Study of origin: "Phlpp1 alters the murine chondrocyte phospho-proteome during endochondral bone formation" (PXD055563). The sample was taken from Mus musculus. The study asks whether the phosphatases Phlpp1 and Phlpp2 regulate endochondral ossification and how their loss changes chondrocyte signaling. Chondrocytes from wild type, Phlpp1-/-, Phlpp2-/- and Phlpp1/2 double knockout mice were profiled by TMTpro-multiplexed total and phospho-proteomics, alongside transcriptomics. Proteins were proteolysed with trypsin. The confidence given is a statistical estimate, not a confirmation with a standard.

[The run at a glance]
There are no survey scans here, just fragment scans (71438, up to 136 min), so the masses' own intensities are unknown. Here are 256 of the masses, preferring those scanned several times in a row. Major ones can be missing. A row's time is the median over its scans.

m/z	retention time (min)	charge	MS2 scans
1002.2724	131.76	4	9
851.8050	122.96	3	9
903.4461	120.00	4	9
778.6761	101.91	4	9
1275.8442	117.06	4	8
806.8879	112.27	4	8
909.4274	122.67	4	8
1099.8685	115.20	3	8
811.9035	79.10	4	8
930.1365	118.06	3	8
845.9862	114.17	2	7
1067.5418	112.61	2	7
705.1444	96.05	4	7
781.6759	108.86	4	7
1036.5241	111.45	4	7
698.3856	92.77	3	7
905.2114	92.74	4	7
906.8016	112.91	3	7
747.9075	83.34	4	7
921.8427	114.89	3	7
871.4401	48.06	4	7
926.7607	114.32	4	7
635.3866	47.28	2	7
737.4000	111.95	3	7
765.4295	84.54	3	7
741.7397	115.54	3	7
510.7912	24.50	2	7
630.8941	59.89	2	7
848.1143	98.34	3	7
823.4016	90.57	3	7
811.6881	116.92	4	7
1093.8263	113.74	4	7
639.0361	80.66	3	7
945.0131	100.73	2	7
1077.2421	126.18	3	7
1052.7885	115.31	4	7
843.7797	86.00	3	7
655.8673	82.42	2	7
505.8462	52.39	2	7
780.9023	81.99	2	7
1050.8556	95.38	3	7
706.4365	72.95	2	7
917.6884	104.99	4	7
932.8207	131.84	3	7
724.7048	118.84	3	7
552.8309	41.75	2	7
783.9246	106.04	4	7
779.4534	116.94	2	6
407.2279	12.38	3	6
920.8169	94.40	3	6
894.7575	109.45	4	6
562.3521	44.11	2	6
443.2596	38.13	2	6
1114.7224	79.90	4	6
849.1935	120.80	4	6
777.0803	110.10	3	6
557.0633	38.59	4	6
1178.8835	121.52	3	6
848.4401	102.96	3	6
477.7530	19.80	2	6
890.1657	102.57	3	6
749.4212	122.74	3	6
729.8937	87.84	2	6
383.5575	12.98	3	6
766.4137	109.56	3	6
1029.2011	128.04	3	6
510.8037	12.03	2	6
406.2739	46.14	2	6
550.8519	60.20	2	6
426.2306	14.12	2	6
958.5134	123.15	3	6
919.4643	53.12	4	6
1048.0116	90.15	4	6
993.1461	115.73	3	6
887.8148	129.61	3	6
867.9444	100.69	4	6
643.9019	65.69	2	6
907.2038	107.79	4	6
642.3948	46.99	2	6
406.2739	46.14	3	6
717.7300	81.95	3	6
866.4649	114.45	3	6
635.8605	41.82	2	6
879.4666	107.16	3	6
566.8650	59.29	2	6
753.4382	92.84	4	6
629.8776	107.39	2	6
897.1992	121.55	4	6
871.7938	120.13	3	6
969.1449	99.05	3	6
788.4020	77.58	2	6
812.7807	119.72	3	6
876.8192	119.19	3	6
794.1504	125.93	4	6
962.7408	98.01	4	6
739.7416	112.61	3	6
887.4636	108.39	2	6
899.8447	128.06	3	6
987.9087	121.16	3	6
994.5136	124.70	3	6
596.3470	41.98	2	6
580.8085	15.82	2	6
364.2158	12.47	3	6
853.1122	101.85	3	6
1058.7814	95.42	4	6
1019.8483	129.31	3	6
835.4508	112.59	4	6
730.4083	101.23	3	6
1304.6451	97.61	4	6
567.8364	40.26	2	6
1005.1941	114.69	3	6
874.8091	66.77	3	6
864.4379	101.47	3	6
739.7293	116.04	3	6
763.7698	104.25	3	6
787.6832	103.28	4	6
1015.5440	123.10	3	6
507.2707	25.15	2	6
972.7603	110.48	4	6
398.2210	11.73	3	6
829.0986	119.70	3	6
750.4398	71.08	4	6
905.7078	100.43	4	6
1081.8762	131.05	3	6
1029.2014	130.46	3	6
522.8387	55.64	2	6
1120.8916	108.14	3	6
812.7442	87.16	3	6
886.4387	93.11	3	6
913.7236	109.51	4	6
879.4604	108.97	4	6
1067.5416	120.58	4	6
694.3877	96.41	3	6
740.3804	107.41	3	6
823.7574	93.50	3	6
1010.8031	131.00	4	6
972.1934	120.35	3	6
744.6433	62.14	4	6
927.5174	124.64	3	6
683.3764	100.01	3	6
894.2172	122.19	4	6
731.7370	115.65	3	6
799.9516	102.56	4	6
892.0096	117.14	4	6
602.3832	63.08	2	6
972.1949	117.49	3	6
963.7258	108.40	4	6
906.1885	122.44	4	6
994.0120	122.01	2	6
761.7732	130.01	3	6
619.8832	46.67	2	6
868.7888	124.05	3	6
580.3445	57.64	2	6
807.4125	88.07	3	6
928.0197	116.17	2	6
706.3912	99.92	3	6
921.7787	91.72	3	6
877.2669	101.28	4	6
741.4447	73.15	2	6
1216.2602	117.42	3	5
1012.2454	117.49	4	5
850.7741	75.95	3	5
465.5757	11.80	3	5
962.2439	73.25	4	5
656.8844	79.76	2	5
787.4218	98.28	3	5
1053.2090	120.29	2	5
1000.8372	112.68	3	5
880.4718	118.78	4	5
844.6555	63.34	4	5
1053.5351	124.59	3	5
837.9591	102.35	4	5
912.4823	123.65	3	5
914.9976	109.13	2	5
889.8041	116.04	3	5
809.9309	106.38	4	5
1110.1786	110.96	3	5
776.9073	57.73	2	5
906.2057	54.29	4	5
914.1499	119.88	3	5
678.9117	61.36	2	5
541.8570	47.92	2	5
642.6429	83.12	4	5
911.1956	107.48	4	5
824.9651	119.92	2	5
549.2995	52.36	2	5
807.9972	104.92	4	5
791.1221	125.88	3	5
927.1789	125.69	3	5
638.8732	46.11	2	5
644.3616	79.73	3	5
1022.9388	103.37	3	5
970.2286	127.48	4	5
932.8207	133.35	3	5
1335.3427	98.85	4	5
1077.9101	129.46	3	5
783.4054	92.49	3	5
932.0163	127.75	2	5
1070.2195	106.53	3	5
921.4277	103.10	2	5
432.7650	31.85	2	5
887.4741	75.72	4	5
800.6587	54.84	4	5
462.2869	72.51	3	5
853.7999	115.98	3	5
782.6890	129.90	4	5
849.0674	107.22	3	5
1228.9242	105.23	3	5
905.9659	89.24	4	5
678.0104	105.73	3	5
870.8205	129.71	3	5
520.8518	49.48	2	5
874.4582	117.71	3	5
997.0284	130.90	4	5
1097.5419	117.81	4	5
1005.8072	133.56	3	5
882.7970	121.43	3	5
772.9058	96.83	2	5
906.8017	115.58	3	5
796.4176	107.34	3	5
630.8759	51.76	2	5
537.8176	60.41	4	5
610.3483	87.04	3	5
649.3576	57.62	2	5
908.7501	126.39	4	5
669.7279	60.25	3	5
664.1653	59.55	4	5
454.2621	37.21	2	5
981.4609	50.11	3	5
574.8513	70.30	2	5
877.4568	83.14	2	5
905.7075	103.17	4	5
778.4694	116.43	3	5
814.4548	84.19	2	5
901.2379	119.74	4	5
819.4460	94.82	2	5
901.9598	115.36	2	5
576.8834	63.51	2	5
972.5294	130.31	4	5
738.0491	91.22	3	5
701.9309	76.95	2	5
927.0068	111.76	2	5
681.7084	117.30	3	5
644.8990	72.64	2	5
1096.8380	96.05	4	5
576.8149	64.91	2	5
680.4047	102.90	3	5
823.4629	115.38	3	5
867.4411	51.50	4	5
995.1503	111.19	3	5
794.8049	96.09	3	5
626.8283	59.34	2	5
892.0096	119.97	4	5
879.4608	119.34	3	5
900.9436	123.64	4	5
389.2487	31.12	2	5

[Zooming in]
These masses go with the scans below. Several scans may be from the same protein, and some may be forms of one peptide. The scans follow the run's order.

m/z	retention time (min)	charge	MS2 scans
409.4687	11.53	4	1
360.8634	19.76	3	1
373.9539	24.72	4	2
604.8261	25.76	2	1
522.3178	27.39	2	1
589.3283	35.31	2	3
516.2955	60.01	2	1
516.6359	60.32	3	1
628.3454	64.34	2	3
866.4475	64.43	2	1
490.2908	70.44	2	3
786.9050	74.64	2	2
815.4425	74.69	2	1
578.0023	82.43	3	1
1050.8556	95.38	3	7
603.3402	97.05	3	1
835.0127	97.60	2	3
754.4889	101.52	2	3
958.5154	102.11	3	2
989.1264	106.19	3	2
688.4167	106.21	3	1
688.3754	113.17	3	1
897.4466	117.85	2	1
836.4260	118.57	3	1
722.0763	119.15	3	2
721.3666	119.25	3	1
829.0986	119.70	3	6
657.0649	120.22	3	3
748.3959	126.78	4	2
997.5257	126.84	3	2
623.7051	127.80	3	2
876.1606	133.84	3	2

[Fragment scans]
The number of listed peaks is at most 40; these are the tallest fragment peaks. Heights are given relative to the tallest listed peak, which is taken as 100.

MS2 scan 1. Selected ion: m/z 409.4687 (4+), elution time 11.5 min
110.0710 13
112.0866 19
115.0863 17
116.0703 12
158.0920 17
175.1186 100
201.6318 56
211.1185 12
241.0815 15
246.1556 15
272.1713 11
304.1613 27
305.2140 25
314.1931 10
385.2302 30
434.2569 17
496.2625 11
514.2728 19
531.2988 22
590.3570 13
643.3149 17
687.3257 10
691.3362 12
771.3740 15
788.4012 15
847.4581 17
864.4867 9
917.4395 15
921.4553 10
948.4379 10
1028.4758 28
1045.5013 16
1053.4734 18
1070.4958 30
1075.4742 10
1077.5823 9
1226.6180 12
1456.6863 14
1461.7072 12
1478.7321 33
What each peak is: 175.1186 (y1 +R) | 201.6318 (y3 2+ +AR) | 531.2988 (y4 +E) | 788.4012 (y6 +QE) | 917.4395 (y7 +E) | 1045.5013 (y8 +Q) | 434.2569 (b1 +(tmtpro)-E) | 590.3570 (b2 +R) | 847.4581 (b4 +QE) | 158.0920 (y1-NH3) | 314.1931 (y2-NH3) | 385.2302 (y3-NH3) | 514.2728 (y4-NH3) | 643.3149 (y5-NH3) | 771.3740 (y6-NH3) | 1028.4758 (y8-NH3) | 112.0866 (imm(R-NH3)) | 305.2140 (whole tag)
Candidates, best first:
1. (tmtpro)-ERQEQEEARR (99%)
From: Src substrate cortactin (Cttn, Q60598)

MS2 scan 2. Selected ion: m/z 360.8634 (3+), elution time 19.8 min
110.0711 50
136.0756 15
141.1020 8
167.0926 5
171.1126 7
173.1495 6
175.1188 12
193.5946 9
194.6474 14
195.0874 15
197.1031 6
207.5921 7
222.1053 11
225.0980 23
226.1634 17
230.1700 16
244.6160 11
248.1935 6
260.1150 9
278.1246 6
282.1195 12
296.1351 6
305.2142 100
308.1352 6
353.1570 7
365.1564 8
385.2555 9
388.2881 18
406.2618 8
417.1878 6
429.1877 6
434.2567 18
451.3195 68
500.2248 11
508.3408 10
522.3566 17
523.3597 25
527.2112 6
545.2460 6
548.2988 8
What each peak is: 451.3195 (y1 +K(tmtpro)) | 226.1634 (y1 2+) | 508.3408 (y2 +G) | 296.1351 (b3 +ASH) | 353.1570 (b4 +G) | 278.1246 (b3-H2O) | 282.1195 (int(SHG)) | 110.0711 (imm(H)) | 136.0756 (imm(Y)) | 305.2142 (whole tag)
Candidates, best first:
1. ASHGYGGK(tmtpro) (95%)
From: Src substrate cortactin (Cttn, Q60598)

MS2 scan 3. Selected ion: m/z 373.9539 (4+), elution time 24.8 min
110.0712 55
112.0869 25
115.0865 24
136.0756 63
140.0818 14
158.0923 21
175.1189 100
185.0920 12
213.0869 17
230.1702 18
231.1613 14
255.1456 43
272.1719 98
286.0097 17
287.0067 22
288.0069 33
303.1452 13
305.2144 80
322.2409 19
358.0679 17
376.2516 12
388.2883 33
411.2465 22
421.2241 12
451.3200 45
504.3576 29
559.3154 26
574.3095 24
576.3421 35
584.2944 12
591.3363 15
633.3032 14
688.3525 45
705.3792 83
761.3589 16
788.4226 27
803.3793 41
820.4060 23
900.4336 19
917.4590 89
What each peak is: 175.1189 (y1 +R) | 272.1719 (y2 +P) | 591.3363 (y4 +YR) | 705.3792 (y5 +N) | 820.4060 (y6 +N(deam)) | 917.4590 (y7 +P) | 231.1613 (b1 2+ +(tmtpro)-R) | 576.3421 (b2 +D) | 788.4226 (b4 +PN(deam)) | 158.0923 (y1-NH3) | 255.1456 (y2-NH3) | 411.2465 (y3-NH3) | 574.3095 (y4-NH3) | 688.3525 (y5-NH3) | 803.3793 (y6-NH3) | 900.4336 (y7-NH3) | 559.3154 (b2-NH3) | 185.0920 (int(DP-CO)) | 213.0869 (int(DP)) | 112.0869 (imm(R-NH3)) | 136.0756 (imm(Y)) | 305.2144 (whole tag)
Candidates, best first:
1. (tmtpro)-RDPN(deam)NYRPR (99%)
From: ATP-binding cassette sub-family E member 1 (Abce1, P61222)

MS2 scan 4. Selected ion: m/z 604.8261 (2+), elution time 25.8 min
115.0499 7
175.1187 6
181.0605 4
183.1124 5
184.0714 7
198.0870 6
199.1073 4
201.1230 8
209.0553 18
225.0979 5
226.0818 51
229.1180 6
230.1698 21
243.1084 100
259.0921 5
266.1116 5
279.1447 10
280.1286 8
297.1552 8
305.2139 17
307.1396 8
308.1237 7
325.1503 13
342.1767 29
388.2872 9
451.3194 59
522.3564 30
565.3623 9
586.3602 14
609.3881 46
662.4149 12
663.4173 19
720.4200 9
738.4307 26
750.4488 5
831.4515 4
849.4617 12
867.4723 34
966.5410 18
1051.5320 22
What each peak is: 451.3194 (y1 +K(tmtpro)) | 522.3564 (y2 +A) | 609.3881 (y3 +S) | 738.4307 (y4 +E) | 867.4723 (y5 +E) | 966.5410 (y6 +V) | 243.1084 (b2 +NQ) | 342.1767 (b3 +V) | 720.4200 (y4-H2O) | 849.4617 (y5-H2O) | 225.0979 (b2-H2O) | 226.0818 (b2-NH3) | 325.1503 (b3-NH3) | 201.1230 (int(VE-CO)) | 229.1180 (int(VE)) | 259.0921 (int(EE)) | 305.2139 (whole tag)
Candidates, best first:
1. NQVEESAK(tmtpro) (99%)
From: Sarcolemmal membrane-associated protein (Slmap, Q3URD3)

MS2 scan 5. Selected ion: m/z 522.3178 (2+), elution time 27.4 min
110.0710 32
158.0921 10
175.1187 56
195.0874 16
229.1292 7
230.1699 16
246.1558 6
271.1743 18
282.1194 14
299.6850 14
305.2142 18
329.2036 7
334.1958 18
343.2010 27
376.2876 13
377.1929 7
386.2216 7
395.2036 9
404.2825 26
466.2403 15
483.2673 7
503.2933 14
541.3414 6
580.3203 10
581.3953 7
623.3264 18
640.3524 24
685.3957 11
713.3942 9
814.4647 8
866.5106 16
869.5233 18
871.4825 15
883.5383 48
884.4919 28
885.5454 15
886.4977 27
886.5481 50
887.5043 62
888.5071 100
What each peak is: 175.1187 (y1 +R) | 246.1558 (y2 +A) | 503.2933 (y5 +GSL) | 640.3524 (y6 +H) | 404.2825 (b1 +(tmtpro)-V) | 541.3414 (b2 +H) | 685.3957 (b4 +GS) | 343.2010 (b4 2+) | 869.5233 (b6 +LA) | 158.0921 (y1-NH3) | 229.1292 (y2-NH3) | 623.3264 (y6-NH3) | 334.1958 (b4-H2O 2+) | 376.2876 (a1) | 282.1194 (int(HGS)) | 395.2036 (int(HGSL)) | 110.0710 (imm(H)) | 305.2142 (whole tag)
Candidates, best first:
1. (tmtpro)-VHGSLAR (99%)
From: Ubiquitin-like FUBI-ribosomal protein eS30 fusion protein (Fau, P62862)

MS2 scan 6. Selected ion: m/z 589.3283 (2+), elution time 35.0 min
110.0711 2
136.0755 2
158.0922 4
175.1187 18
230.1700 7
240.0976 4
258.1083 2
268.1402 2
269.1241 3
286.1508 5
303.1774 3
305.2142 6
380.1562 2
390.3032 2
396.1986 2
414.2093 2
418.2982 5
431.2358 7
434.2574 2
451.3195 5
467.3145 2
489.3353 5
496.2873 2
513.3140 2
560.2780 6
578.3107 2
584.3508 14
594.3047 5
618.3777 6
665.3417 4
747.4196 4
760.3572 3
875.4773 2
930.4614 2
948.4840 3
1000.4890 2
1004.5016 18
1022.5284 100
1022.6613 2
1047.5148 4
What each peak is: 175.1187 (y1 +R) | 303.1774 (y2 +Q) | 431.2358 (y3 +Q) | 560.2780 (y4 +E) | 760.3572 (y6 +AE) | 418.2982 (b1 +(tmtpro)-L) | 489.3353 (b2 +A) | 618.3777 (b3 +E) | 747.4196 (b4 +E) | 875.4773 (b5 +Q) | 158.0922 (y1-NH3) | 286.1508 (y2-NH3) | 414.2093 (y3-NH3) | 390.3032 (a1) | 305.2142 (whole tag)
Candidates, best first:
1. (tmtpro)-LAEEQQR (70%)
2. (tmtpro)-IAEEQQR (30%)
The I/L forms fit the peaks equally well.
From: Dihydropyrimidinase-related protein 2 (Dpysl2, O08553) (or a close relative)

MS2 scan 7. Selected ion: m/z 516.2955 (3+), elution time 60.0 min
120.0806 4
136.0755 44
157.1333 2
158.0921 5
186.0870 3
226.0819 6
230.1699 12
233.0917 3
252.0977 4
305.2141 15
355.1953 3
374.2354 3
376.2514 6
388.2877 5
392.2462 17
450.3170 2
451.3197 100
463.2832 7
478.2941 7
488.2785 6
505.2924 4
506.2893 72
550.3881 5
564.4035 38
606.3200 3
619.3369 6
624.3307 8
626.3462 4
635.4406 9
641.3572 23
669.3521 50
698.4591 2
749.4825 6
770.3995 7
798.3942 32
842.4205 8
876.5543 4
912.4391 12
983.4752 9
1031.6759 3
What each peak is: 451.3197 (y1 +K(tmtpro)) | 564.4035 (y2 +L) | 635.4406 (y3 +A) | 749.4825 (y4 +N) | 392.2462 (b1 +(tmtpro)-S) | 506.2893 (b2 +N) | 669.3521 (b3 +Y) | 798.3942 (b4 +E) | 912.4391 (b5 +N) | 983.4752 (b6 +A) | 488.2785 (b2-H2O) | 478.2941 (a2) | 641.3572 (a3) | 770.3995 (a4) | 158.0921 (int(NA-CO)) | 186.0870 (int(NA)) | 136.0755 (imm(Y)) | 305.2141 (whole tag)
Candidates, best first:
1. (tmtpro)-SNYENALK(tmtpro) (99%)
From: Tetraspanin-6 (Tspan6, O70401)

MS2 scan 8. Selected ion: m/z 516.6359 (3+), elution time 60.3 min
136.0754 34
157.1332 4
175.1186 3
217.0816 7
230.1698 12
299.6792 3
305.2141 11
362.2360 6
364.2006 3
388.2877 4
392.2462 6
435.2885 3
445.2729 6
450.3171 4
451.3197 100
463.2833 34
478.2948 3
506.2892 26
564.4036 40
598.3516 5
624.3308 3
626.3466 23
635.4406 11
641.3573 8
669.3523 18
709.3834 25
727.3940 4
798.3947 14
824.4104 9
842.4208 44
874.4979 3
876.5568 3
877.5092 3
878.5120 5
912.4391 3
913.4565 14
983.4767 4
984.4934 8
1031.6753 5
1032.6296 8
What each peak is: 451.3197 (y1 +K(tmtpro)) | 564.4036 (y2 +L) | 635.4406 (y3 +A) | 392.2462 (b1 +(tmtpro)-S) | 506.2892 (b2 +N) | 669.3523 (b3 +Y) | 798.3947 (b4 +E) | 912.4391 (b5 +N) | 983.4767 (b6 +A) | 478.2948 (a2) | 641.3573 (a3) | 136.0754 (imm(Y)) | 305.2141 (whole tag)
Candidates, best first:
1. (tmtpro)-SNYENALK(tmtpro) picked at isotope +1 (90%)
From: Tetraspanin-6 (Tspan6, O70401)

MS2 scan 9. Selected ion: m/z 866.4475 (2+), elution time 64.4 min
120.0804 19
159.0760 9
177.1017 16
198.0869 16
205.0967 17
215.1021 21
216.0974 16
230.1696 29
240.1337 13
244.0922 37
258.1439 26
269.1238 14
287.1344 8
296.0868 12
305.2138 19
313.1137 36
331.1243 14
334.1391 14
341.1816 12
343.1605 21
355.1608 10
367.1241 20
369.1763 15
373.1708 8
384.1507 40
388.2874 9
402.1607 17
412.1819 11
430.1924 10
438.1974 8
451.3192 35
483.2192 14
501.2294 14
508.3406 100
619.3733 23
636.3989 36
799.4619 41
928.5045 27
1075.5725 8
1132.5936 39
What each peak is: 451.3192 (y1 +K(tmtpro)) | 508.3406 (y2 +G) | 636.3989 (y3 +Q) | 799.4619 (y4 +Y) | 928.5045 (y5 +E) | 1075.5725 (y6 +F) | 1132.5936 (y7 +G) | 215.1021 (b2 +VD) | 343.1605 (b3 +Q) | 430.1924 (b4 +S) | 501.2294 (b5 +A) | 619.3733 (y3-NH3) | 412.1819 (b4-H2O) | 483.2192 (b5-H2O) | 159.0760 (int(SA)) | 177.1017 (int(GF-CO)) | 198.0869 (int(QS-H2O)) | 205.0967 (int(GF)) | 216.0974 (int(QS)) | 240.1337 (int(SAV-H2O)) | 244.0922 (int(DQ)) | 258.1439 (int(SAV)) | 269.1238 (int(QSA-H2O)) | 287.1344 (int(QSA)) | 313.1137 (int(DQS-H2O)) | 331.1243 (int(DQS)) | 334.1391 (int(GFE)) | 402.1607 (int(DQSA)) | 120.0804 (imm(F)) | 305.2138 (whole tag)
Candidates, best first:
1. VDQSAVGFEYQGK(tmtpro) (99%)
From: Src substrate cortactin (Cttn, Q60598)

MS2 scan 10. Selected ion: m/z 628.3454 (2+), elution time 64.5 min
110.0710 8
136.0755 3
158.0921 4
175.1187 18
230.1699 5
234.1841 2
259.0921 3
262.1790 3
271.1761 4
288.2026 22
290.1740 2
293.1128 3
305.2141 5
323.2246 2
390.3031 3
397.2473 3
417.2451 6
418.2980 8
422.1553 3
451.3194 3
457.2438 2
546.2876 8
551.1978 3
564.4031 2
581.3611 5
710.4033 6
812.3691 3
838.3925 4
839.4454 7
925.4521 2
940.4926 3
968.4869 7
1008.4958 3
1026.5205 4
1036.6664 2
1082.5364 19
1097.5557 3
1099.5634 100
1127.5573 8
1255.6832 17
What each peak is: 175.1187 (y1 +R) | 288.2026 (y2 +I) | 417.2451 (y3 +E) | 546.2876 (y4 +E) | 838.3925 (y6 +YE) | 418.2980 (b1 +(tmtpro)-L) | 581.3611 (b2 +Y) | 710.4033 (b3 +E) | 839.4454 (b4 +E) | 968.4869 (b5 +E) | 158.0921 (y1-NH3) | 271.1761 (y2-NH3) | 390.3031 (a1) | 940.4926 (a5) | 1255.6832 (parent) | 422.1553 (int(YEE)) | 551.1978 (int(YEEE)) | 136.0755 (imm(Y)) | 305.2141 (whole tag)
Candidates, best first:
1. (tmtpro)-LYEEEIR (99%)

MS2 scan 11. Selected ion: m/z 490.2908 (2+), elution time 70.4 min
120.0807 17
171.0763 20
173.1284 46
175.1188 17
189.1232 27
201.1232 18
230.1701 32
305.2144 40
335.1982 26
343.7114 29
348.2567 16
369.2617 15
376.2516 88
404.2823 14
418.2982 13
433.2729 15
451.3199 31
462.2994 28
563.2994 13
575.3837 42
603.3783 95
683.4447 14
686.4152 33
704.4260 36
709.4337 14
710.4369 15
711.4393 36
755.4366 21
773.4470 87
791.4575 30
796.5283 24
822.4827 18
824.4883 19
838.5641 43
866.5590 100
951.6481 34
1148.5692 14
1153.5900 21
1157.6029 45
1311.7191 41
What each peak is: 189.1232 (y2 +LG) | 376.2516 (b1 +(tmtpro)-A) | 603.3783 (b3 +NI) | 704.4260 (b4 +T) | 791.4575 (b5 +S) | 686.4152 (b4-H2O) | 773.4470 (b5-H2O) | 348.2567 (a1) | 462.2994 (a2) | 575.3837 (a3) | 305.2144 (whole tag)
Candidates, best first:
1. (tmtpro)-ANITSLG (85%)
From: Dihydropyrimidinase-related protein 2 (Dpysl2, O08553)

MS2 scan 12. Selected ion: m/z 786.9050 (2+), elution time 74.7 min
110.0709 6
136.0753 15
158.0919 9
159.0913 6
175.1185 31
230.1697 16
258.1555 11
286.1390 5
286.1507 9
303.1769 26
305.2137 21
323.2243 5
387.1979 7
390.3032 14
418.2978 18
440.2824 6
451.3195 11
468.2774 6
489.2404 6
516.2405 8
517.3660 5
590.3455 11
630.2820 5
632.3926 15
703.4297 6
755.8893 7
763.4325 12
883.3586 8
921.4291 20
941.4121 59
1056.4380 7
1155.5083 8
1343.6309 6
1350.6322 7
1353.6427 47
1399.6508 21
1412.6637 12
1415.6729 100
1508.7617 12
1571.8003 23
What each peak is: 175.1185 (y1 +R) | 303.1769 (y2 +Q) | 489.2404 (y4 +GE) | 941.4121 (y8) | 1056.4380 (y9 +D) | 1155.5083 (y10 +V) | 418.2978 (b1 +(tmtpro)-L) | 517.3660 (b2 +V) | 632.3926 (b3 +D) | 763.4325 (b4 +M) | 158.0919 (y1-NH3) | 286.1507 (y2-NH3) | 630.2820 (y6-NH3) | 390.3032 (a1) | 136.0753 (imm(Y)) | 305.2137 (whole tag)
Candidates, best first:
1. (tmtpro)-LVDMYSAGEQR (99%)
From: Matrix remodeling-associated protein 8 (Mxra8, Q9DBV4)

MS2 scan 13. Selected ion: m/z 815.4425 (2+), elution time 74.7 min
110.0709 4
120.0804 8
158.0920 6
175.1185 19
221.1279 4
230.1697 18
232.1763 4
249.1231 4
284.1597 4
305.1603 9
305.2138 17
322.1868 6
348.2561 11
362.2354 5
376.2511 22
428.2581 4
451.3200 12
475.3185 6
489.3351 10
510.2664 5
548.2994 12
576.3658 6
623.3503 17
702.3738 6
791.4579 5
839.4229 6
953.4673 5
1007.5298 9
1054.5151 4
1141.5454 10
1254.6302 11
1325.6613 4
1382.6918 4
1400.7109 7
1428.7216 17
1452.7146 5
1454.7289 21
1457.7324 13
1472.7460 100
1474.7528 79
What each peak is: 175.1185 (y1 +R) | 322.1868 (y2 +F) | 510.2664 (y4 +ST) | 623.3503 (y5 +L) | 839.4229 (y7 +SE) | 953.4673 (y8 +N) | 1054.5151 (y9 +T) | 1141.5454 (y10 +S) | 1254.6302 (y11 +L) | 376.2511 (b1 +(tmtpro)-A) | 489.3351 (b2 +L) | 576.3658 (b3 +S) | 791.4579 (b5 +TN) | 1007.5298 (b7 +SE) | 158.0920 (y1-NH3) | 305.1603 (y2-NH3) | 348.2561 (a1) | 120.0804 (imm(F)) | 305.2138 (whole tag)
Candidates, best first:
1. (tmtpro)-ALSTNSELSTFR (99%)
From: Collectin-12 (Colec12, Q8K4Q8)

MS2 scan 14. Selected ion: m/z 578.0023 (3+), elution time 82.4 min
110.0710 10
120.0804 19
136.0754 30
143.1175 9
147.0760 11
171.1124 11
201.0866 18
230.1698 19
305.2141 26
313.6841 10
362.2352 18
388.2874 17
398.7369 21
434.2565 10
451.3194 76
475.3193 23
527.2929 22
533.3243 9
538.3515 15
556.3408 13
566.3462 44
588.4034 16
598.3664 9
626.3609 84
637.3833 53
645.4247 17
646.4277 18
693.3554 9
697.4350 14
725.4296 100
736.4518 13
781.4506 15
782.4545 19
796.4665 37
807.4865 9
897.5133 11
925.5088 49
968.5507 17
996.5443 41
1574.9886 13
What each peak is: 451.3194 (y1 +K(tmtpro)) | 566.3462 (y2 +D) | 637.3833 (y3 +A) | 736.4518 (y4 +V) | 807.4865 (y5 +A) | 527.2929 (b5) | 626.3609 (b6 +V) | 313.6841 (b6 2+) | 725.4296 (b7 +V) | 796.4665 (b8 +A) | 398.7369 (b8 2+) | 925.5088 (b9 +E) | 996.5443 (b10 +A) | 598.3664 (a6) | 697.4350 (a7) | 897.5133 (a9) | 968.5507 (a10) | 143.1175 (int(VA-CO)) | 171.1124 (int(VA)) | 201.0866 (int(AE)) | 305.2141 (whole tag)
Candidates, best first:
1. RDAALVVAEAVADK(tmtpro) (99%)
From: Ran GTPase-activating protein 1 (Rangap1, P46061)

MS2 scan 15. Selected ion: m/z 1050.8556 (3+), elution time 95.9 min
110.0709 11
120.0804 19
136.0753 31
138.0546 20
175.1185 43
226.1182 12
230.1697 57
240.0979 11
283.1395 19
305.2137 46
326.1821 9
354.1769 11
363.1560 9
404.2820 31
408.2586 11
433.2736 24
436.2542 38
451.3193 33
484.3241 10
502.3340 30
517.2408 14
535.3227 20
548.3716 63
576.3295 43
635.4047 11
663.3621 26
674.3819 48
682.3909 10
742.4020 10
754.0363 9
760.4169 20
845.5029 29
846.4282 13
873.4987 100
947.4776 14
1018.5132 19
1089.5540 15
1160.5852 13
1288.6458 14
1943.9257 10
What each peak is: 175.1185 (y1 +R) | 502.3340 (y4 +TLL) | 674.3819 (y6 +GD) | 846.4282 (y8 +GD) | 947.4776 (y9 +T) | 1018.5132 (y10 +A) | 1089.5540 (y11 +A) | 1160.5852 (y12 +A) | 1288.6458 (y14 +GA) | 404.2820 (b1 +(tmtpro)-V) | 576.3295 (b3 +GD) | 663.3621 (b4 +S) | 760.4169 (b5 +P) | 873.4987 (b6 +I) | 484.3241 (y4-H2O) | 742.4020 (b5-H2O) | 845.5029 (a6) | 226.1182 (int(PGA)) | 283.1395 (int(PGAG)) | 354.1769 (int(PGAGA)) | 436.2542 (int(PIPGA)) | 517.2408 (int(PGAGAY)) | 136.0753 (imm(Y)) | 305.2137 (whole tag)
Candidates, best first:
1. (tmtpro)-VGDSPIPGAGAYADDTAGAAAATGDGDTLLR (90%)
From: N(4)-(beta-N-acetylglucosaminyl)-L-asparaginase (Aga, Q64191)

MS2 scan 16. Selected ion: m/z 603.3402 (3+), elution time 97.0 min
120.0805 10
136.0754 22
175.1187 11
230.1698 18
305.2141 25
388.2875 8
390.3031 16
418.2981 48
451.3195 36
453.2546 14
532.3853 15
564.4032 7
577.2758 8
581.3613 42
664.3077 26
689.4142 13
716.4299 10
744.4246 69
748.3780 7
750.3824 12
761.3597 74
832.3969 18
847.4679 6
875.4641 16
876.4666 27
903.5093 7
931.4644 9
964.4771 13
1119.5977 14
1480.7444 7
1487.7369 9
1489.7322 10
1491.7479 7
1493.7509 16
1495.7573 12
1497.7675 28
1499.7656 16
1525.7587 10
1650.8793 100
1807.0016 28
What each peak is: 451.3195 (y1 +K(tmtpro)) | 453.2546 (y5 2+) | 1119.5977 (y7 +VD) | 418.2981 (b1 +(tmtpro)-L) | 689.4142 (b4 +VGD) | 903.5093 (b6 +VD) | 390.3031 (a1) | 120.0805 (imm(F)) | 305.2141 (whole tag)
Candidates, best first:
1. (tmtpro)-LVGDVDFEGVK(tmtpro) + a sodium ion in place of a proton (+21.982 Da) (site open) (40%)
From: Bifunctional methylenetetrahydrofolate dehydrogenase/cyclohydrolase, mitochondrial (Mthfd2, P18155), if the peptide is right

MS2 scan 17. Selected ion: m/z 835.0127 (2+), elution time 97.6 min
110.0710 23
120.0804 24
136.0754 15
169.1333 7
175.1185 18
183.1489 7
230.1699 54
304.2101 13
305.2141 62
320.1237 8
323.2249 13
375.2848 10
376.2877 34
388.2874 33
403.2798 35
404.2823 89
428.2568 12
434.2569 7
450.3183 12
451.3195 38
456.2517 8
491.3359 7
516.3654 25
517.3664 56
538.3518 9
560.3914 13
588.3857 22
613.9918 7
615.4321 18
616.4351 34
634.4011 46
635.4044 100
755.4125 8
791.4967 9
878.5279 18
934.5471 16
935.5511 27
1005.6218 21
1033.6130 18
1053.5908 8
What each peak is: 451.3195 (y1 +K(tmtpro)) | 538.3518 (y2 +S) | 635.4044 (y3 +P) | 791.4967 (y5 +GV) | 1053.5908 (y7 +FD) | 404.2823 (b1 +(tmtpro)-V) | 517.3664 (b2 +I) | 616.4351 (b3 +V) | 878.5279 (b5 +FD) | 935.5511 (b6 +G) | 376.2877 (a1) | 320.1237 (int(FDG)) | 120.0804 (imm(F)) | 305.2141 (whole tag)
Candidates, best first:
1. (tmtpro)-VIVFDGVPSK(tmtpro) (99%)
From: ATP-binding cassette sub-family E member 1 (Abce1, P61222)

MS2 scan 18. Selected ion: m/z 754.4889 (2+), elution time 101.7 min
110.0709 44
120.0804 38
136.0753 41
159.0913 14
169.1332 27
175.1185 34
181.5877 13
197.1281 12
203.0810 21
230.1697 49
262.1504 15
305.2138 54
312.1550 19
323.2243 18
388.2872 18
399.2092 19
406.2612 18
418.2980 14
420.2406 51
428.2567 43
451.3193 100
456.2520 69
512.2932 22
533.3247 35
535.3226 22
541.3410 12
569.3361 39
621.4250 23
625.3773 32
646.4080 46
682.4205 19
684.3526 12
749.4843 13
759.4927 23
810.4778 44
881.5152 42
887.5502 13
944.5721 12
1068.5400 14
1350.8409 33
What each peak is: 451.3193 (y1 +K(tmtpro)) | 621.4250 (y3 +GL) | 749.4843 (y4 +Q) | 420.2406 (b1 +(tmtpro)-D) | 533.3247 (b2 +I) | 646.4080 (b3 +L) | 759.4927 (b4 +L) | 887.5502 (b5 +Q) | 944.5721 (b6 +G) | 305.2138 (whole tag)
Candidates, best first:
1. (tmtpro)-DILLQGLK(tmtpro) (99%)
From: Serine/threonine-protein kinase VRK1 (Vrk1, Q80X41)

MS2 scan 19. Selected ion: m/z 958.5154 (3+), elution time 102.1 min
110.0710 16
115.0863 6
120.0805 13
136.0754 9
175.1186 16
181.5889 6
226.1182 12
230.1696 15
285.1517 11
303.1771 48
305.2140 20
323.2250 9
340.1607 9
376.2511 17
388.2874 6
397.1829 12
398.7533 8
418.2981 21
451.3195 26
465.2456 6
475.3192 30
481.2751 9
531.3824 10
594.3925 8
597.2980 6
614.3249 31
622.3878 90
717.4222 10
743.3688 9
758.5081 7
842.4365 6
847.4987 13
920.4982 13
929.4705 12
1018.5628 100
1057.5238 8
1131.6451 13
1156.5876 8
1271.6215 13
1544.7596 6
What each peak is: 175.1186 (y1 +R) | 303.1771 (y2 +Q) | 614.3249 (y5 +PVD) | 743.3688 (y6 +E) | 842.4365 (y7 +V) | 929.4705 (y8 +S) | 1057.5238 (y9 +Q) | 1156.5876 (y10 +V) | 1271.6215 (y11 +D) | 1544.7596 (y14 +SSV) | 376.2511 (b1 +(tmtpro)-A) | 475.3192 (b2 +V) | 622.3878 (b3 +F) | 847.4987 (b5 +PQ) | 1018.5628 (b7 +NG) | 1131.6451 (b8 +L) | 597.2980 (y5-NH3) | 594.3925 (a3) | 226.1182 (int(PQ)) | 340.1607 (int(PQN)) | 397.1829 (int(PQNG)) | 120.0805 (imm(F)) | 305.2140 (whole tag)
Candidates, best first:
1. (tmtpro)-AVFPQNGLVVSSVDVQSVEPVDQR (99%)
From: Major vault protein (Mvp, Q9EQK5)

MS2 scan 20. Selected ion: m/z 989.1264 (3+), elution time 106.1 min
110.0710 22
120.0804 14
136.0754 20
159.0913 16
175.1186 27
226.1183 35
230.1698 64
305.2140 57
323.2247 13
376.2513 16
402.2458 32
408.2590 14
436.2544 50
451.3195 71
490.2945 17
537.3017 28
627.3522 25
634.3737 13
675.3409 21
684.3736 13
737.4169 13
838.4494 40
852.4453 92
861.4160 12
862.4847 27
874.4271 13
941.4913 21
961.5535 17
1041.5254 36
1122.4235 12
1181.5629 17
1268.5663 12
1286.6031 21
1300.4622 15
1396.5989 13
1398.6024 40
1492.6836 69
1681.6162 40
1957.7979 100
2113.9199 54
What each peak is: 451.3195 (y1 +K(tmtpro)) | 1181.5629 (y7) | 2113.9199 (y15) | 436.2544 (b1 +(tmtpro)-M) | 537.3017 (b2 +T) | 737.4169 (b4 +LS) | 852.4453 (b5 +D) | 408.2590 (a1) | 136.0754 (imm(Y)) | 305.2140 (whole tag)
Candidates, best first:
1. (tmtpro)-MTLSDPSEMDELMSEEAYEK(tmtpro) and a sodium ion in place of a proton (+21.982 Da), position not fixed by the fragments (40%)
From: Glycine cleavage system H protein, mitochondrial (Gcsh, Q91WK5), if the peptide is right

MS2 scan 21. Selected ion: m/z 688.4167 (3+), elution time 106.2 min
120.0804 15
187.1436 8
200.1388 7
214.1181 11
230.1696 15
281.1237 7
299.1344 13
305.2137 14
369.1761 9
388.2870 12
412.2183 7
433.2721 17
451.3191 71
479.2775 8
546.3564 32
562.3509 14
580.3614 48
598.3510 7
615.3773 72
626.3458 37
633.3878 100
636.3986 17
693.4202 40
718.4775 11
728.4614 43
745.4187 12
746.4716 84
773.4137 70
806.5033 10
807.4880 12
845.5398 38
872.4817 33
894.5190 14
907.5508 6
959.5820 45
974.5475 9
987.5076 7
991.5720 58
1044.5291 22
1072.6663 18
What each peak is: 451.3191 (y1 +K(tmtpro)) | 580.3614 (y2 +E) | 807.4880 (y4 +NL) | 894.5190 (y5 +S) | 991.5720 (y6 +P) | 433.2721 (b2 +(tmtpro)-GA) | 546.3564 (b3 +L) | 633.3878 (b4 +S) | 746.4716 (b5 +I) | 845.5398 (b6 +V) | 959.5820 (b7 +N) | 1072.6663 (b8 +L) | 562.3509 (y2-H2O) | 974.5475 (y6-NH3) | 615.3773 (b4-H2O) | 728.4614 (b5-H2O) | 718.4775 (a5) | 214.1181 (int(VN)) | 281.1237 (int(PSN-H2O)) | 299.1344 (int(PSN)) | 412.2183 (int(NLPS)) | 305.2137 (whole tag)
Candidates, best first:
1. (tmtpro)-GALSIVNLPSNLEK(tmtpro) (99%)
From: ATP-binding cassette sub-family E member 1 (Abce1, P61222)

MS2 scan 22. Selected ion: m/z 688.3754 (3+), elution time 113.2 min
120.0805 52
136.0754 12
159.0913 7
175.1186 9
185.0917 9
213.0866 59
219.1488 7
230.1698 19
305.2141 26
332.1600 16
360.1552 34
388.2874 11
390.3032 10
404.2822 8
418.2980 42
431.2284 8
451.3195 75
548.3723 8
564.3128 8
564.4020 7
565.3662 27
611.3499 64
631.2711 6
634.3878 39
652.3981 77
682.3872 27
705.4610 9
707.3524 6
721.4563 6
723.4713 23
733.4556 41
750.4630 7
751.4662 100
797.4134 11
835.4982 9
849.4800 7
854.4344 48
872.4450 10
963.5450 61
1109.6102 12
What each peak is: 451.3195 (y1 +K(tmtpro)) | 611.3499 (y2 +C(cam)) | 682.3872 (y3 +A) | 797.4134 (y4 +D) | 854.4344 (y5 +G) | 418.2980 (b1 +(tmtpro)-L) | 565.3662 (b2 +F) | 652.3981 (b3 +S) | 751.4662 (b4 +V) | 963.5450 (b6 +PD) | 634.3878 (b3-H2O) | 733.4556 (b4-H2O) | 390.3032 (a1) | 723.4713 (a4) | 185.0917 (int(PD-CO)) | 213.0866 (int(PD)) | 360.1552 (int(PDF)) | 431.2284 (int(FSVP)) | 631.2711 (int(PDFVGD)) | 120.0805 (imm(F)) | 305.2141 (whole tag)
Candidates, best first:
1. (tmtpro)-LFSVPDFVGDAC(cam)K(tmtpro) (99%)
From: Major vault protein (Mvp, Q9EQK5)

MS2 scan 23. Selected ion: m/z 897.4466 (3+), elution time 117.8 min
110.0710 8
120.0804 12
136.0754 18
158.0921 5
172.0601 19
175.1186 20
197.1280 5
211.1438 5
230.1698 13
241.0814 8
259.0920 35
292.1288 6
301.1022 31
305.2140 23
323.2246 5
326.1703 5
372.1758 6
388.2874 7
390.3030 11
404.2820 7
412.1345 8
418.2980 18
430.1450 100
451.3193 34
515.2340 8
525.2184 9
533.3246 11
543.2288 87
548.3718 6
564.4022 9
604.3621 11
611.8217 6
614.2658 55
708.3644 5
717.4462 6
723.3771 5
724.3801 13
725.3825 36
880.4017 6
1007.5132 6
What each peak is: 175.1186 (y1 +R) | 708.3644 (y6) | 1007.5132 (y9 +DLA) | 418.2980 (b1 +(tmtpro)-L) | 533.3246 (b2 +D) | 604.3621 (b3 +A) | 717.4462 (b4 +I) | 158.0921 (y1-NH3) | 390.3030 (a1) | 120.0804 (imm(F)) | 305.2140 (whole tag)
Candidates, best first:
1. (tmtpro)-LDAITDEENDM(ox)LDLAFGLTDR picked at isotope +3 (70%)
From: Adrenodoxin, mitochondrial (Fdx1, P46656), if the peptide is right

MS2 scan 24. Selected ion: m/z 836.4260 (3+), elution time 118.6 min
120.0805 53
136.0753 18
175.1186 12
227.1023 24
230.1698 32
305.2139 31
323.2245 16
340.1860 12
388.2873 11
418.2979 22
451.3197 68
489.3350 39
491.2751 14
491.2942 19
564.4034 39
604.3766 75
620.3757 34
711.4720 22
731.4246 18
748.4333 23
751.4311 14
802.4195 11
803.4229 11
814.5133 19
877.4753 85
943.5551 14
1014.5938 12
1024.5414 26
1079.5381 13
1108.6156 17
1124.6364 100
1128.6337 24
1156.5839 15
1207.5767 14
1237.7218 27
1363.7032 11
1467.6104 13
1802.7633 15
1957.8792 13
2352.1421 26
What each peak is: 451.3197 (y1 +K(tmtpro)) | 1363.7032 (y9) | 491.2751 (b2 +(tmtpro)-AD) | 751.4311 (b4 +IF) | 1957.8792 (b14) | 120.0805 (imm(F)) | 136.0753 (imm(Y)) | 305.2139 (whole tag)
Candidates, best first:
1. (tmtpro)-ADIFMFDEPSSYLDVK(tmtpro), carrying a sodium ion in place of a proton (+21.982 Da) at an undetermined site (40%)
From: ATP-binding cassette sub-family E member 1 (Abce1, P61222), if the peptide is right

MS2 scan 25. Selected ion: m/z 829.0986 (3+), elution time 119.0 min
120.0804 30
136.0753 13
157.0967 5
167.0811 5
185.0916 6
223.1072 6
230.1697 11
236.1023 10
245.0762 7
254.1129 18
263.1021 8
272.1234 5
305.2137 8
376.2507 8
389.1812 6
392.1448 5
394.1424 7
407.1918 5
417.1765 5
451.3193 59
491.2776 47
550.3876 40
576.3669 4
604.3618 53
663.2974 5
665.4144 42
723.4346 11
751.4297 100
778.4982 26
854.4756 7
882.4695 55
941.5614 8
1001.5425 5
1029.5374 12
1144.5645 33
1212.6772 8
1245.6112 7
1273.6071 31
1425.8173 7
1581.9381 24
What each peak is: 451.3193 (y1 +K(tmtpro)) | 550.3876 (y2 +V) | 665.4144 (y3 +D) | 778.4982 (y4 +L) | 941.5614 (y5 +Y) | 1212.6772 (y8 +PSS) | 376.2507 (b1 +(tmtpro)-A) | 491.2776 (b2 +D) | 604.3618 (b3 +I) | 751.4297 (b4 +F) | 882.4695 (b5 +M) | 1029.5374 (b6 +F) | 1144.5645 (b7 +D) | 1273.6071 (b8 +E) | 576.3669 (a3) | 723.4346 (a4) | 854.4756 (a5) | 1001.5425 (a6) | 1245.6112 (a8) | 157.0967 (int(PS-CO)) | 167.0811 (int(PS-H2O)) | 185.0916 (int(PS)) | 245.0762 (int(DE)) | 254.1129 (int(PSS-H2O)) | 263.1021 (int(FD)) | 272.1234 (int(PSS)) | 392.1448 (int(FDE)) | 394.1424 (int(MFD)) | 663.2974 (int(PSSYLD)) | 120.0804 (imm(F)) | 136.0753 (imm(Y)) | 305.2137 (whole tag)
Candidates, best first:
1. (tmtpro)-ADIFMFDEPSSYLDVK(tmtpro) (99%)
From: ATP-binding cassette sub-family E member 1 (Abce1, P61222)

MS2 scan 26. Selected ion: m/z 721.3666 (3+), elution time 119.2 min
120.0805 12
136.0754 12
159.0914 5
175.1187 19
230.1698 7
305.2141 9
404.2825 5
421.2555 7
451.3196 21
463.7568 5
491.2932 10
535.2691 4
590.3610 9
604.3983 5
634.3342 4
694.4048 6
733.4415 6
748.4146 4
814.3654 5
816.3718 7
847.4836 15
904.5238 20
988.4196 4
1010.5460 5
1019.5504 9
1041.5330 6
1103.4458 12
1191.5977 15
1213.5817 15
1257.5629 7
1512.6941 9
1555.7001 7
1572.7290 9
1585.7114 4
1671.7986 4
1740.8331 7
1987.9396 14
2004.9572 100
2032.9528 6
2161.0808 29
What each peak is: -
Candidates, best first: unassigned
A peptide near this m/z would explain some peaks: (tmtpro)-VSLENYFSLLNEK(tmtpro)/3 at m/z 722.08, with 451.3196 (y1) | 604.3983 (b3) | 694.4048 (y3) | 733.4415 (b4) | 847.4836 (b5) | 1010.5460 (b6)

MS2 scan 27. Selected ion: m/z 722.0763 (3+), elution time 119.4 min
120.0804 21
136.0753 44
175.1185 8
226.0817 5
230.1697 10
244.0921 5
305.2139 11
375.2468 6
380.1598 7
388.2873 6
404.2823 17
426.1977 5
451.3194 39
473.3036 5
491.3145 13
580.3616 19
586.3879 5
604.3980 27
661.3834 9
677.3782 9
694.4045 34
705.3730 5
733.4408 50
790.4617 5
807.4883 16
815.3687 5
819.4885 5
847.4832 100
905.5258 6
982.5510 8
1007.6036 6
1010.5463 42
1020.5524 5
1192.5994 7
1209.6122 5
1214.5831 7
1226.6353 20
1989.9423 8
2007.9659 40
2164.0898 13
What each peak is: 451.3194 (y1 +K(tmtpro)) | 580.3616 (y2 +E) | 694.4045 (y3 +N) | 807.4883 (y4 +L) | 1007.6036 (y6 +SL) | 404.2823 (b1 +(tmtpro)-V) | 491.3145 (b2 +S) | 604.3980 (b3 +L) | 733.4408 (b4 +E) | 847.4832 (b5 +N) | 1010.5463 (b6 +Y) | 677.3782 (y3-NH3) | 790.4617 (y4-NH3) | 473.3036 (b2-H2O) | 586.3879 (b3-H2O) | 1226.6353 (b8-H2O) | 819.4885 (a5) | 982.5510 (a6) | 226.0817 (int(EN-H2O)) | 244.0921 (int(EN)) | 120.0804 (imm(F)) | 136.0753 (imm(Y)) | 305.2139 (whole tag)
Candidates, best first:
1. (tmtpro)-VSLENYFSLLNEK(tmtpro) (99%)
From: Tetraspanin-6 (Tspan6, O70401)

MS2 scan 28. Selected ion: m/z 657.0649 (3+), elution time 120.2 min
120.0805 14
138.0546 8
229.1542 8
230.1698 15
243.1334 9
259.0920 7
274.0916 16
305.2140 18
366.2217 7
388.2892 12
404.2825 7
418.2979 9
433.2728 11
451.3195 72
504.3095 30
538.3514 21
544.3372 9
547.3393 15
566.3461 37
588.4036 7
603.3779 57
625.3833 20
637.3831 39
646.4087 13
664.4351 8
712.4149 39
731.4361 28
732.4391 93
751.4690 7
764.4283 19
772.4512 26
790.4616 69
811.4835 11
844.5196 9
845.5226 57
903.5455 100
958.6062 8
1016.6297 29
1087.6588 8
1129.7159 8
What each peak is: 451.3195 (y1 +K(tmtpro)) | 538.3514 (y2 +S) | 625.3833 (y3 +S) | 712.4149 (y4 +S) | 811.4835 (y5 +V) | 547.3393 (b2 +(tmtpro)-EI) | 646.4087 (b3 +V) | 790.4616 (b5 +SG) | 903.5455 (b6 +L) | 1016.6297 (b7 +L) | 1087.6588 (b8 +A) | 772.4512 (b5-H2O) | 305.2140 (whole tag)
Candidates, best first:
1. (tmtpro)-EIVSGLLAAVSSSK(tmtpro) (99%)
From: Protein ITPRID2 (Itprid2, Q922B9)
Probable co-eluting peptide: (tmtpro)-QAVQILEELADK(tmtpro)/3 at m/z 655.72, with 504.3095 (b2) | 566.3461 (y2) | 603.3779 (b3) | 637.3831 (y3) | 731.4361 (b4) | 844.5196 (b5)

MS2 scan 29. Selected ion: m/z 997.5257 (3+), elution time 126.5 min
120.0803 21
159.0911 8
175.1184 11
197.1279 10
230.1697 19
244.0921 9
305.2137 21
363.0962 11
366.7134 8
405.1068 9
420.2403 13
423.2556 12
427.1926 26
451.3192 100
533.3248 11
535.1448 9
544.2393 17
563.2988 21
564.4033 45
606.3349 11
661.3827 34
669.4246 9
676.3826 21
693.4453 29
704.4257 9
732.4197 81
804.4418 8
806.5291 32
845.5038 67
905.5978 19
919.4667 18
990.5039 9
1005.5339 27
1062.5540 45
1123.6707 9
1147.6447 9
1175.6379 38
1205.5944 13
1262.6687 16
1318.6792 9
What each peak is: 451.3192 (y1 +K(tmtpro)) | 669.4246 (y3 +FA) | 563.2988 (b2 +(tmtpro)-EE) | 676.3826 (b3 +I) | 804.4418 (b4 +Q) | 919.4667 (b5 +D) | 990.5039 (b6 +A) | 1205.5944 (b8 +SQ) | 1318.6792 (b9 +L) | 544.2393 (int(PPSFD)) | 120.0803 (imm(F)) | 305.2137 (whole tag)
Candidates, best first:
1. (tmtpro)-EEIQDASQLPPSFDLFEAFAK(tmtpro) (90%)
From: Histone-lysine N-methyltransferase SMYD3 (Smyd3, Q9CWR2)
Probable co-eluting peptide: (tmtpro)-DLQAIC(cam)GLSC(cam)DELSSMVLELK(tmtpro)/3 at m/z 997.19, with 533.3248 (b2) | 564.4033 (y2) | 661.3827 (b3) | 693.4453 (y3) | 732.4197 (b4) | 806.5291 (y4) | 845.5038 (b5) | 905.5978 (y5) | 1005.5339 (b6) | 1062.5540 (b7) | 1123.6707 (y7) | 1175.6379 (b8) | 1262.6687 (b9)

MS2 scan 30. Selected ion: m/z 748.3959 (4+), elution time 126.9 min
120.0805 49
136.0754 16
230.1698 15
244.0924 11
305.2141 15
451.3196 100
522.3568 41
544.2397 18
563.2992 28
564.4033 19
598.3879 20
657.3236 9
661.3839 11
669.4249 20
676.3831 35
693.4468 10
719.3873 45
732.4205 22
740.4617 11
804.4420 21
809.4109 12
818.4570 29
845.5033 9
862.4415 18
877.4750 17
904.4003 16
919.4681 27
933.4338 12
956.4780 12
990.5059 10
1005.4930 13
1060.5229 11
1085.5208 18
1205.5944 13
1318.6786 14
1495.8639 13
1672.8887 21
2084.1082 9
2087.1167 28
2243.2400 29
Same neutral mass as scan 29, at another charge and at about the same time. Shared peaks include that scan's b3, b4, b5, b6, b8, b9, y1 and y3.
What each peak is: 451.3196 (y1 +K(tmtpro)) | 522.3568 (y2 +A) | 669.4249 (y3 +F) | 740.4617 (y4 +A) | 1672.8887 (y12) | 563.2992 (b2 +(tmtpro)-EE) | 676.3831 (b3 +I) | 804.4420 (b4 +Q) | 919.4681 (b5 +D) | 990.5059 (b6 +A) | 1205.5944 (b8 +SQ) | 1318.6786 (b9 +L) | 244.0924 (int(QD)) | 544.2397 (int(PPSFD)) | 657.3236 (int(PPSFDL)) | 120.0805 (imm(F)) | 305.2141 (whole tag)
Candidates, best first:
1. (tmtpro)-EEIQDASQLPPSFDLFEAFAK(tmtpro) (99%)
From: Histone-lysine N-methyltransferase SMYD3 (Smyd3, Q9CWR2)

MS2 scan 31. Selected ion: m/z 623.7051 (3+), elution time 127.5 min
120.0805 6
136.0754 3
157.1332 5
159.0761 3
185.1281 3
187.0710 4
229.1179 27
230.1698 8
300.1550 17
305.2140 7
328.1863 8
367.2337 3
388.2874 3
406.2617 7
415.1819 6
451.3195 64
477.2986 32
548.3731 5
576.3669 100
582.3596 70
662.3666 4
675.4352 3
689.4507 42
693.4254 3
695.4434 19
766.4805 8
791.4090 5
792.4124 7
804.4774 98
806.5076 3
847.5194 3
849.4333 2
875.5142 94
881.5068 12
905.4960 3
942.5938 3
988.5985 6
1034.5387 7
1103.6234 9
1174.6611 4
What each peak is: 451.3195 (y1 +K(tmtpro)) | 582.3596 (y2 +M) | 695.4434 (y3 +L) | 766.4805 (y4 +A) | 881.5068 (y5 +D) | 406.2617 (b1 +(tmtpro)-T) | 477.2986 (b2 +A) | 576.3669 (b3 +V) | 689.4507 (b4 +L) | 804.4774 (b5 +D) | 875.5142 (b6 +A) | 988.5985 (b7 +I) | 1103.6234 (b8 +D) | 1174.6611 (b9 +A) | 548.3731 (a3) | 847.5194 (a6) | 157.1332 (int(AI-CO)) | 159.0761 (int(DA-CO)) | 185.1281 (int(AI)) | 187.0710 (int(DA)) | 229.1179 (int(LD)) | 300.1550 (int(LDA)) | 328.1863 (int(VLD)) | 415.1819 (int(DAID)) | 305.2140 (whole tag)
Candidates, best first:
1. (tmtpro)-TAVLDAIDALMK(tmtpro) (99%)
From: Ran GTPase-activating protein 1 (Rangap1, P46061)

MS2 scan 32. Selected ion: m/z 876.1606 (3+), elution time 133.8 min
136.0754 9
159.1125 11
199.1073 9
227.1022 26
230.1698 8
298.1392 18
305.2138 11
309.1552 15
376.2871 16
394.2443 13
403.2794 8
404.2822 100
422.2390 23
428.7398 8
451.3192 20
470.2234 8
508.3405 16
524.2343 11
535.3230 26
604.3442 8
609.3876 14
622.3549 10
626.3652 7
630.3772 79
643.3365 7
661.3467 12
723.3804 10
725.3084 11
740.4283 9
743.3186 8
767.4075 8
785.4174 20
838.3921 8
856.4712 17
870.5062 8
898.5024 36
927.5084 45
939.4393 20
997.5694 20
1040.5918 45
What each peak is: 404.2822 (b1 +(tmtpro)-V) | 630.3772 (b3 +PE) | 856.4712 (b5 +PE) | 927.5084 (b6 +A) | 1040.5918 (b7 +I) | 376.2871 (a1) | 199.1073 (int(PE-CO)) | 227.1022 (int(PE)) | 298.1392 (int(PEA)) | 309.1552 (int(PPN)) | 422.2390 (int(IPPN)) | 524.2343 (int(PEPEA)) | 535.3230 (int(PPNIL)) | 622.3549 (int(PPNILS)) | 136.0754 (imm(Y)) | 305.2138 (whole tag)
Candidates, best first:
1. (tmtpro)-VPEPEAIPPNILSYLVTGISVN (60%)
From: Plasma membrane calcium-transporting ATPase 1 (Atp2b1, G5E829), if the peptide is right

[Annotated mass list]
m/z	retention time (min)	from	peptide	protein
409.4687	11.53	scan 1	(tmtpro)-ERQEQEEARR	Cttn
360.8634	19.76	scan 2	ASHGYGGK(tmtpro)	Cttn
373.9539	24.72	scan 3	(tmtpro)-RDPN(deam)NYRPR	Abce1
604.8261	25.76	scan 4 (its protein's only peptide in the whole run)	NQVEESAK(tmtpro)	Slmap (rests on one peptide)
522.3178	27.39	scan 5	(tmtpro)-VHGSLAR	Fau
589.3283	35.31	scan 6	(tmtpro)-LAEEQQR (I or L uncertain)	Dpysl2 (or a close relative)
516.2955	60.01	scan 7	(tmtpro)-SNYENALK(tmtpro)	Tspan6
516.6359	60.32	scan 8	(tmtpro)-SNYENALK(tmtpro) picked at isotope +1	Tspan6
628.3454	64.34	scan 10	(tmtpro)-LYEEEIR	-
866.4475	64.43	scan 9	VDQSAVGFEYQGK(tmtpro)	Cttn
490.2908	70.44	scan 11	(tmtpro)-ANITSLG	Dpysl2
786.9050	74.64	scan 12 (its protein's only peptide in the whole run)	(tmtpro)-LVDMYSAGEQR	Mxra8 (rests on one peptide)
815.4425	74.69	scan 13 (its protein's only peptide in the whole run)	(tmtpro)-ALSTNSELSTFR	Colec12 (rests on one peptide)
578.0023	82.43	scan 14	RDAALVVAEAVADK(tmtpro)	Rangap1
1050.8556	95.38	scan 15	(tmtpro)-VGDSPIPGAGAYADDTAGAAAATGDGDTLLR	Aga
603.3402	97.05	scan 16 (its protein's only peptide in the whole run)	(tmtpro)-LVGDVDFEGVK(tmtpro) with a sodium ion in place of a proton (+21.982 Da); the site is not settled (only a guess)	Mthfd2, if the peptide is right (rests on one peptide)
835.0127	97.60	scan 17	(tmtpro)-VIVFDGVPSK(tmtpro)	Abce1
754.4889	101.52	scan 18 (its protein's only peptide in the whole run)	(tmtpro)-DILLQGLK(tmtpro)	Vrk1 (rests on one peptide)
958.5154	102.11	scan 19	(tmtpro)-AVFPQNGLVVSSVDVQSVEPVDQR	Mvp
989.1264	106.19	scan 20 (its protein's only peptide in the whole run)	(tmtpro)-MTLSDPSEMDELMSEEAYEK(tmtpro) + a sodium ion in place of a proton (+21.982 Da) (site open) (only a guess)	Gcsh, if the peptide is right (rests on one peptide)
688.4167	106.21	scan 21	(tmtpro)-GALSIVNLPSNLEK(tmtpro)	Abce1
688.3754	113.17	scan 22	(tmtpro)-LFSVPDFVGDAC(cam)K(tmtpro)	Mvp
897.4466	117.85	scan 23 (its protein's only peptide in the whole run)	(tmtpro)-LDAITDEENDM(ox)LDLAFGLTDR picked at isotope +3 (uncertain)	Fdx1, if the peptide is right (rests on one peptide)
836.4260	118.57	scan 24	(tmtpro)-ADIFMFDEPSSYLDVK(tmtpro), carrying a sodium ion in place of a proton (+21.982 Da) at an undetermined site (only a guess)	Abce1, if the peptide is right
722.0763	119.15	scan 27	(tmtpro)-VSLENYFSLLNEK(tmtpro)	Tspan6
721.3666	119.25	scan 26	unknown	-
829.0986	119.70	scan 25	(tmtpro)-ADIFMFDEPSSYLDVK(tmtpro)	Abce1
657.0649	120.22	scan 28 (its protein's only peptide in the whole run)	(tmtpro)-EIVSGLLAAVSSSK(tmtpro)	Itprid2 (rests on one peptide)
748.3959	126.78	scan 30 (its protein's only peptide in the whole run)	(tmtpro)-EEIQDASQLPPSFDLFEAFAK(tmtpro)	Smyd3 (rests on one peptide)
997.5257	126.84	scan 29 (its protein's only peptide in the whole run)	(tmtpro)-EEIQDASQLPPSFDLFEAFAK(tmtpro)	Smyd3 (rests on one peptide)
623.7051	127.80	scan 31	(tmtpro)-TAVLDAIDALMK(tmtpro)	Rangap1
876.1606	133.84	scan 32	(tmtpro)-VPEPEAIPPNILSYLVTGISVN (uncertain)	Atp2b1, if the peptide is right

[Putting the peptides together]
- Scans 1, 2 and 9: 3 peptides of Src substrate cortactin (Cttn, Q60598). These scans cover residues 80-87, 132-144 and 380-389 of its 546 residues.
- Scans 3, 17, 21 and 25: 4 peptides of ATP-binding cassette sub-family E member 1 (Abce1, P61222). These scans cover residues 68-81, 235-250, 532-541 and 568-576 of its 599 residues. Scan 24 may belong here too.
- Scans 6 and 11: 2 peptides of Dihydropyrimidinase-related protein 2 (Dpysl2, O08553). These scans cover residues 205-211 and 566-572 of its 572 residues. 1 of the peptides could also come from a close relative.
- Scans 7, 8 and 27: 2 peptides of Tetraspanin-6 (Tspan6, O70401). These scans cover residues 44-56 and 124-131 of its 245 residues.
- Scans 14 and 31: 2 peptides of Ran GTPase-activating protein 1 (Rangap1, P46061). These scans cover residues 307-320 and 490-501 of its 589 residues.
- Scans 19 and 22: 2 peptides of Major vault protein (Mvp, Q9EQK5). These scans cover residues 561-573 and 626-649 of its 861 residues.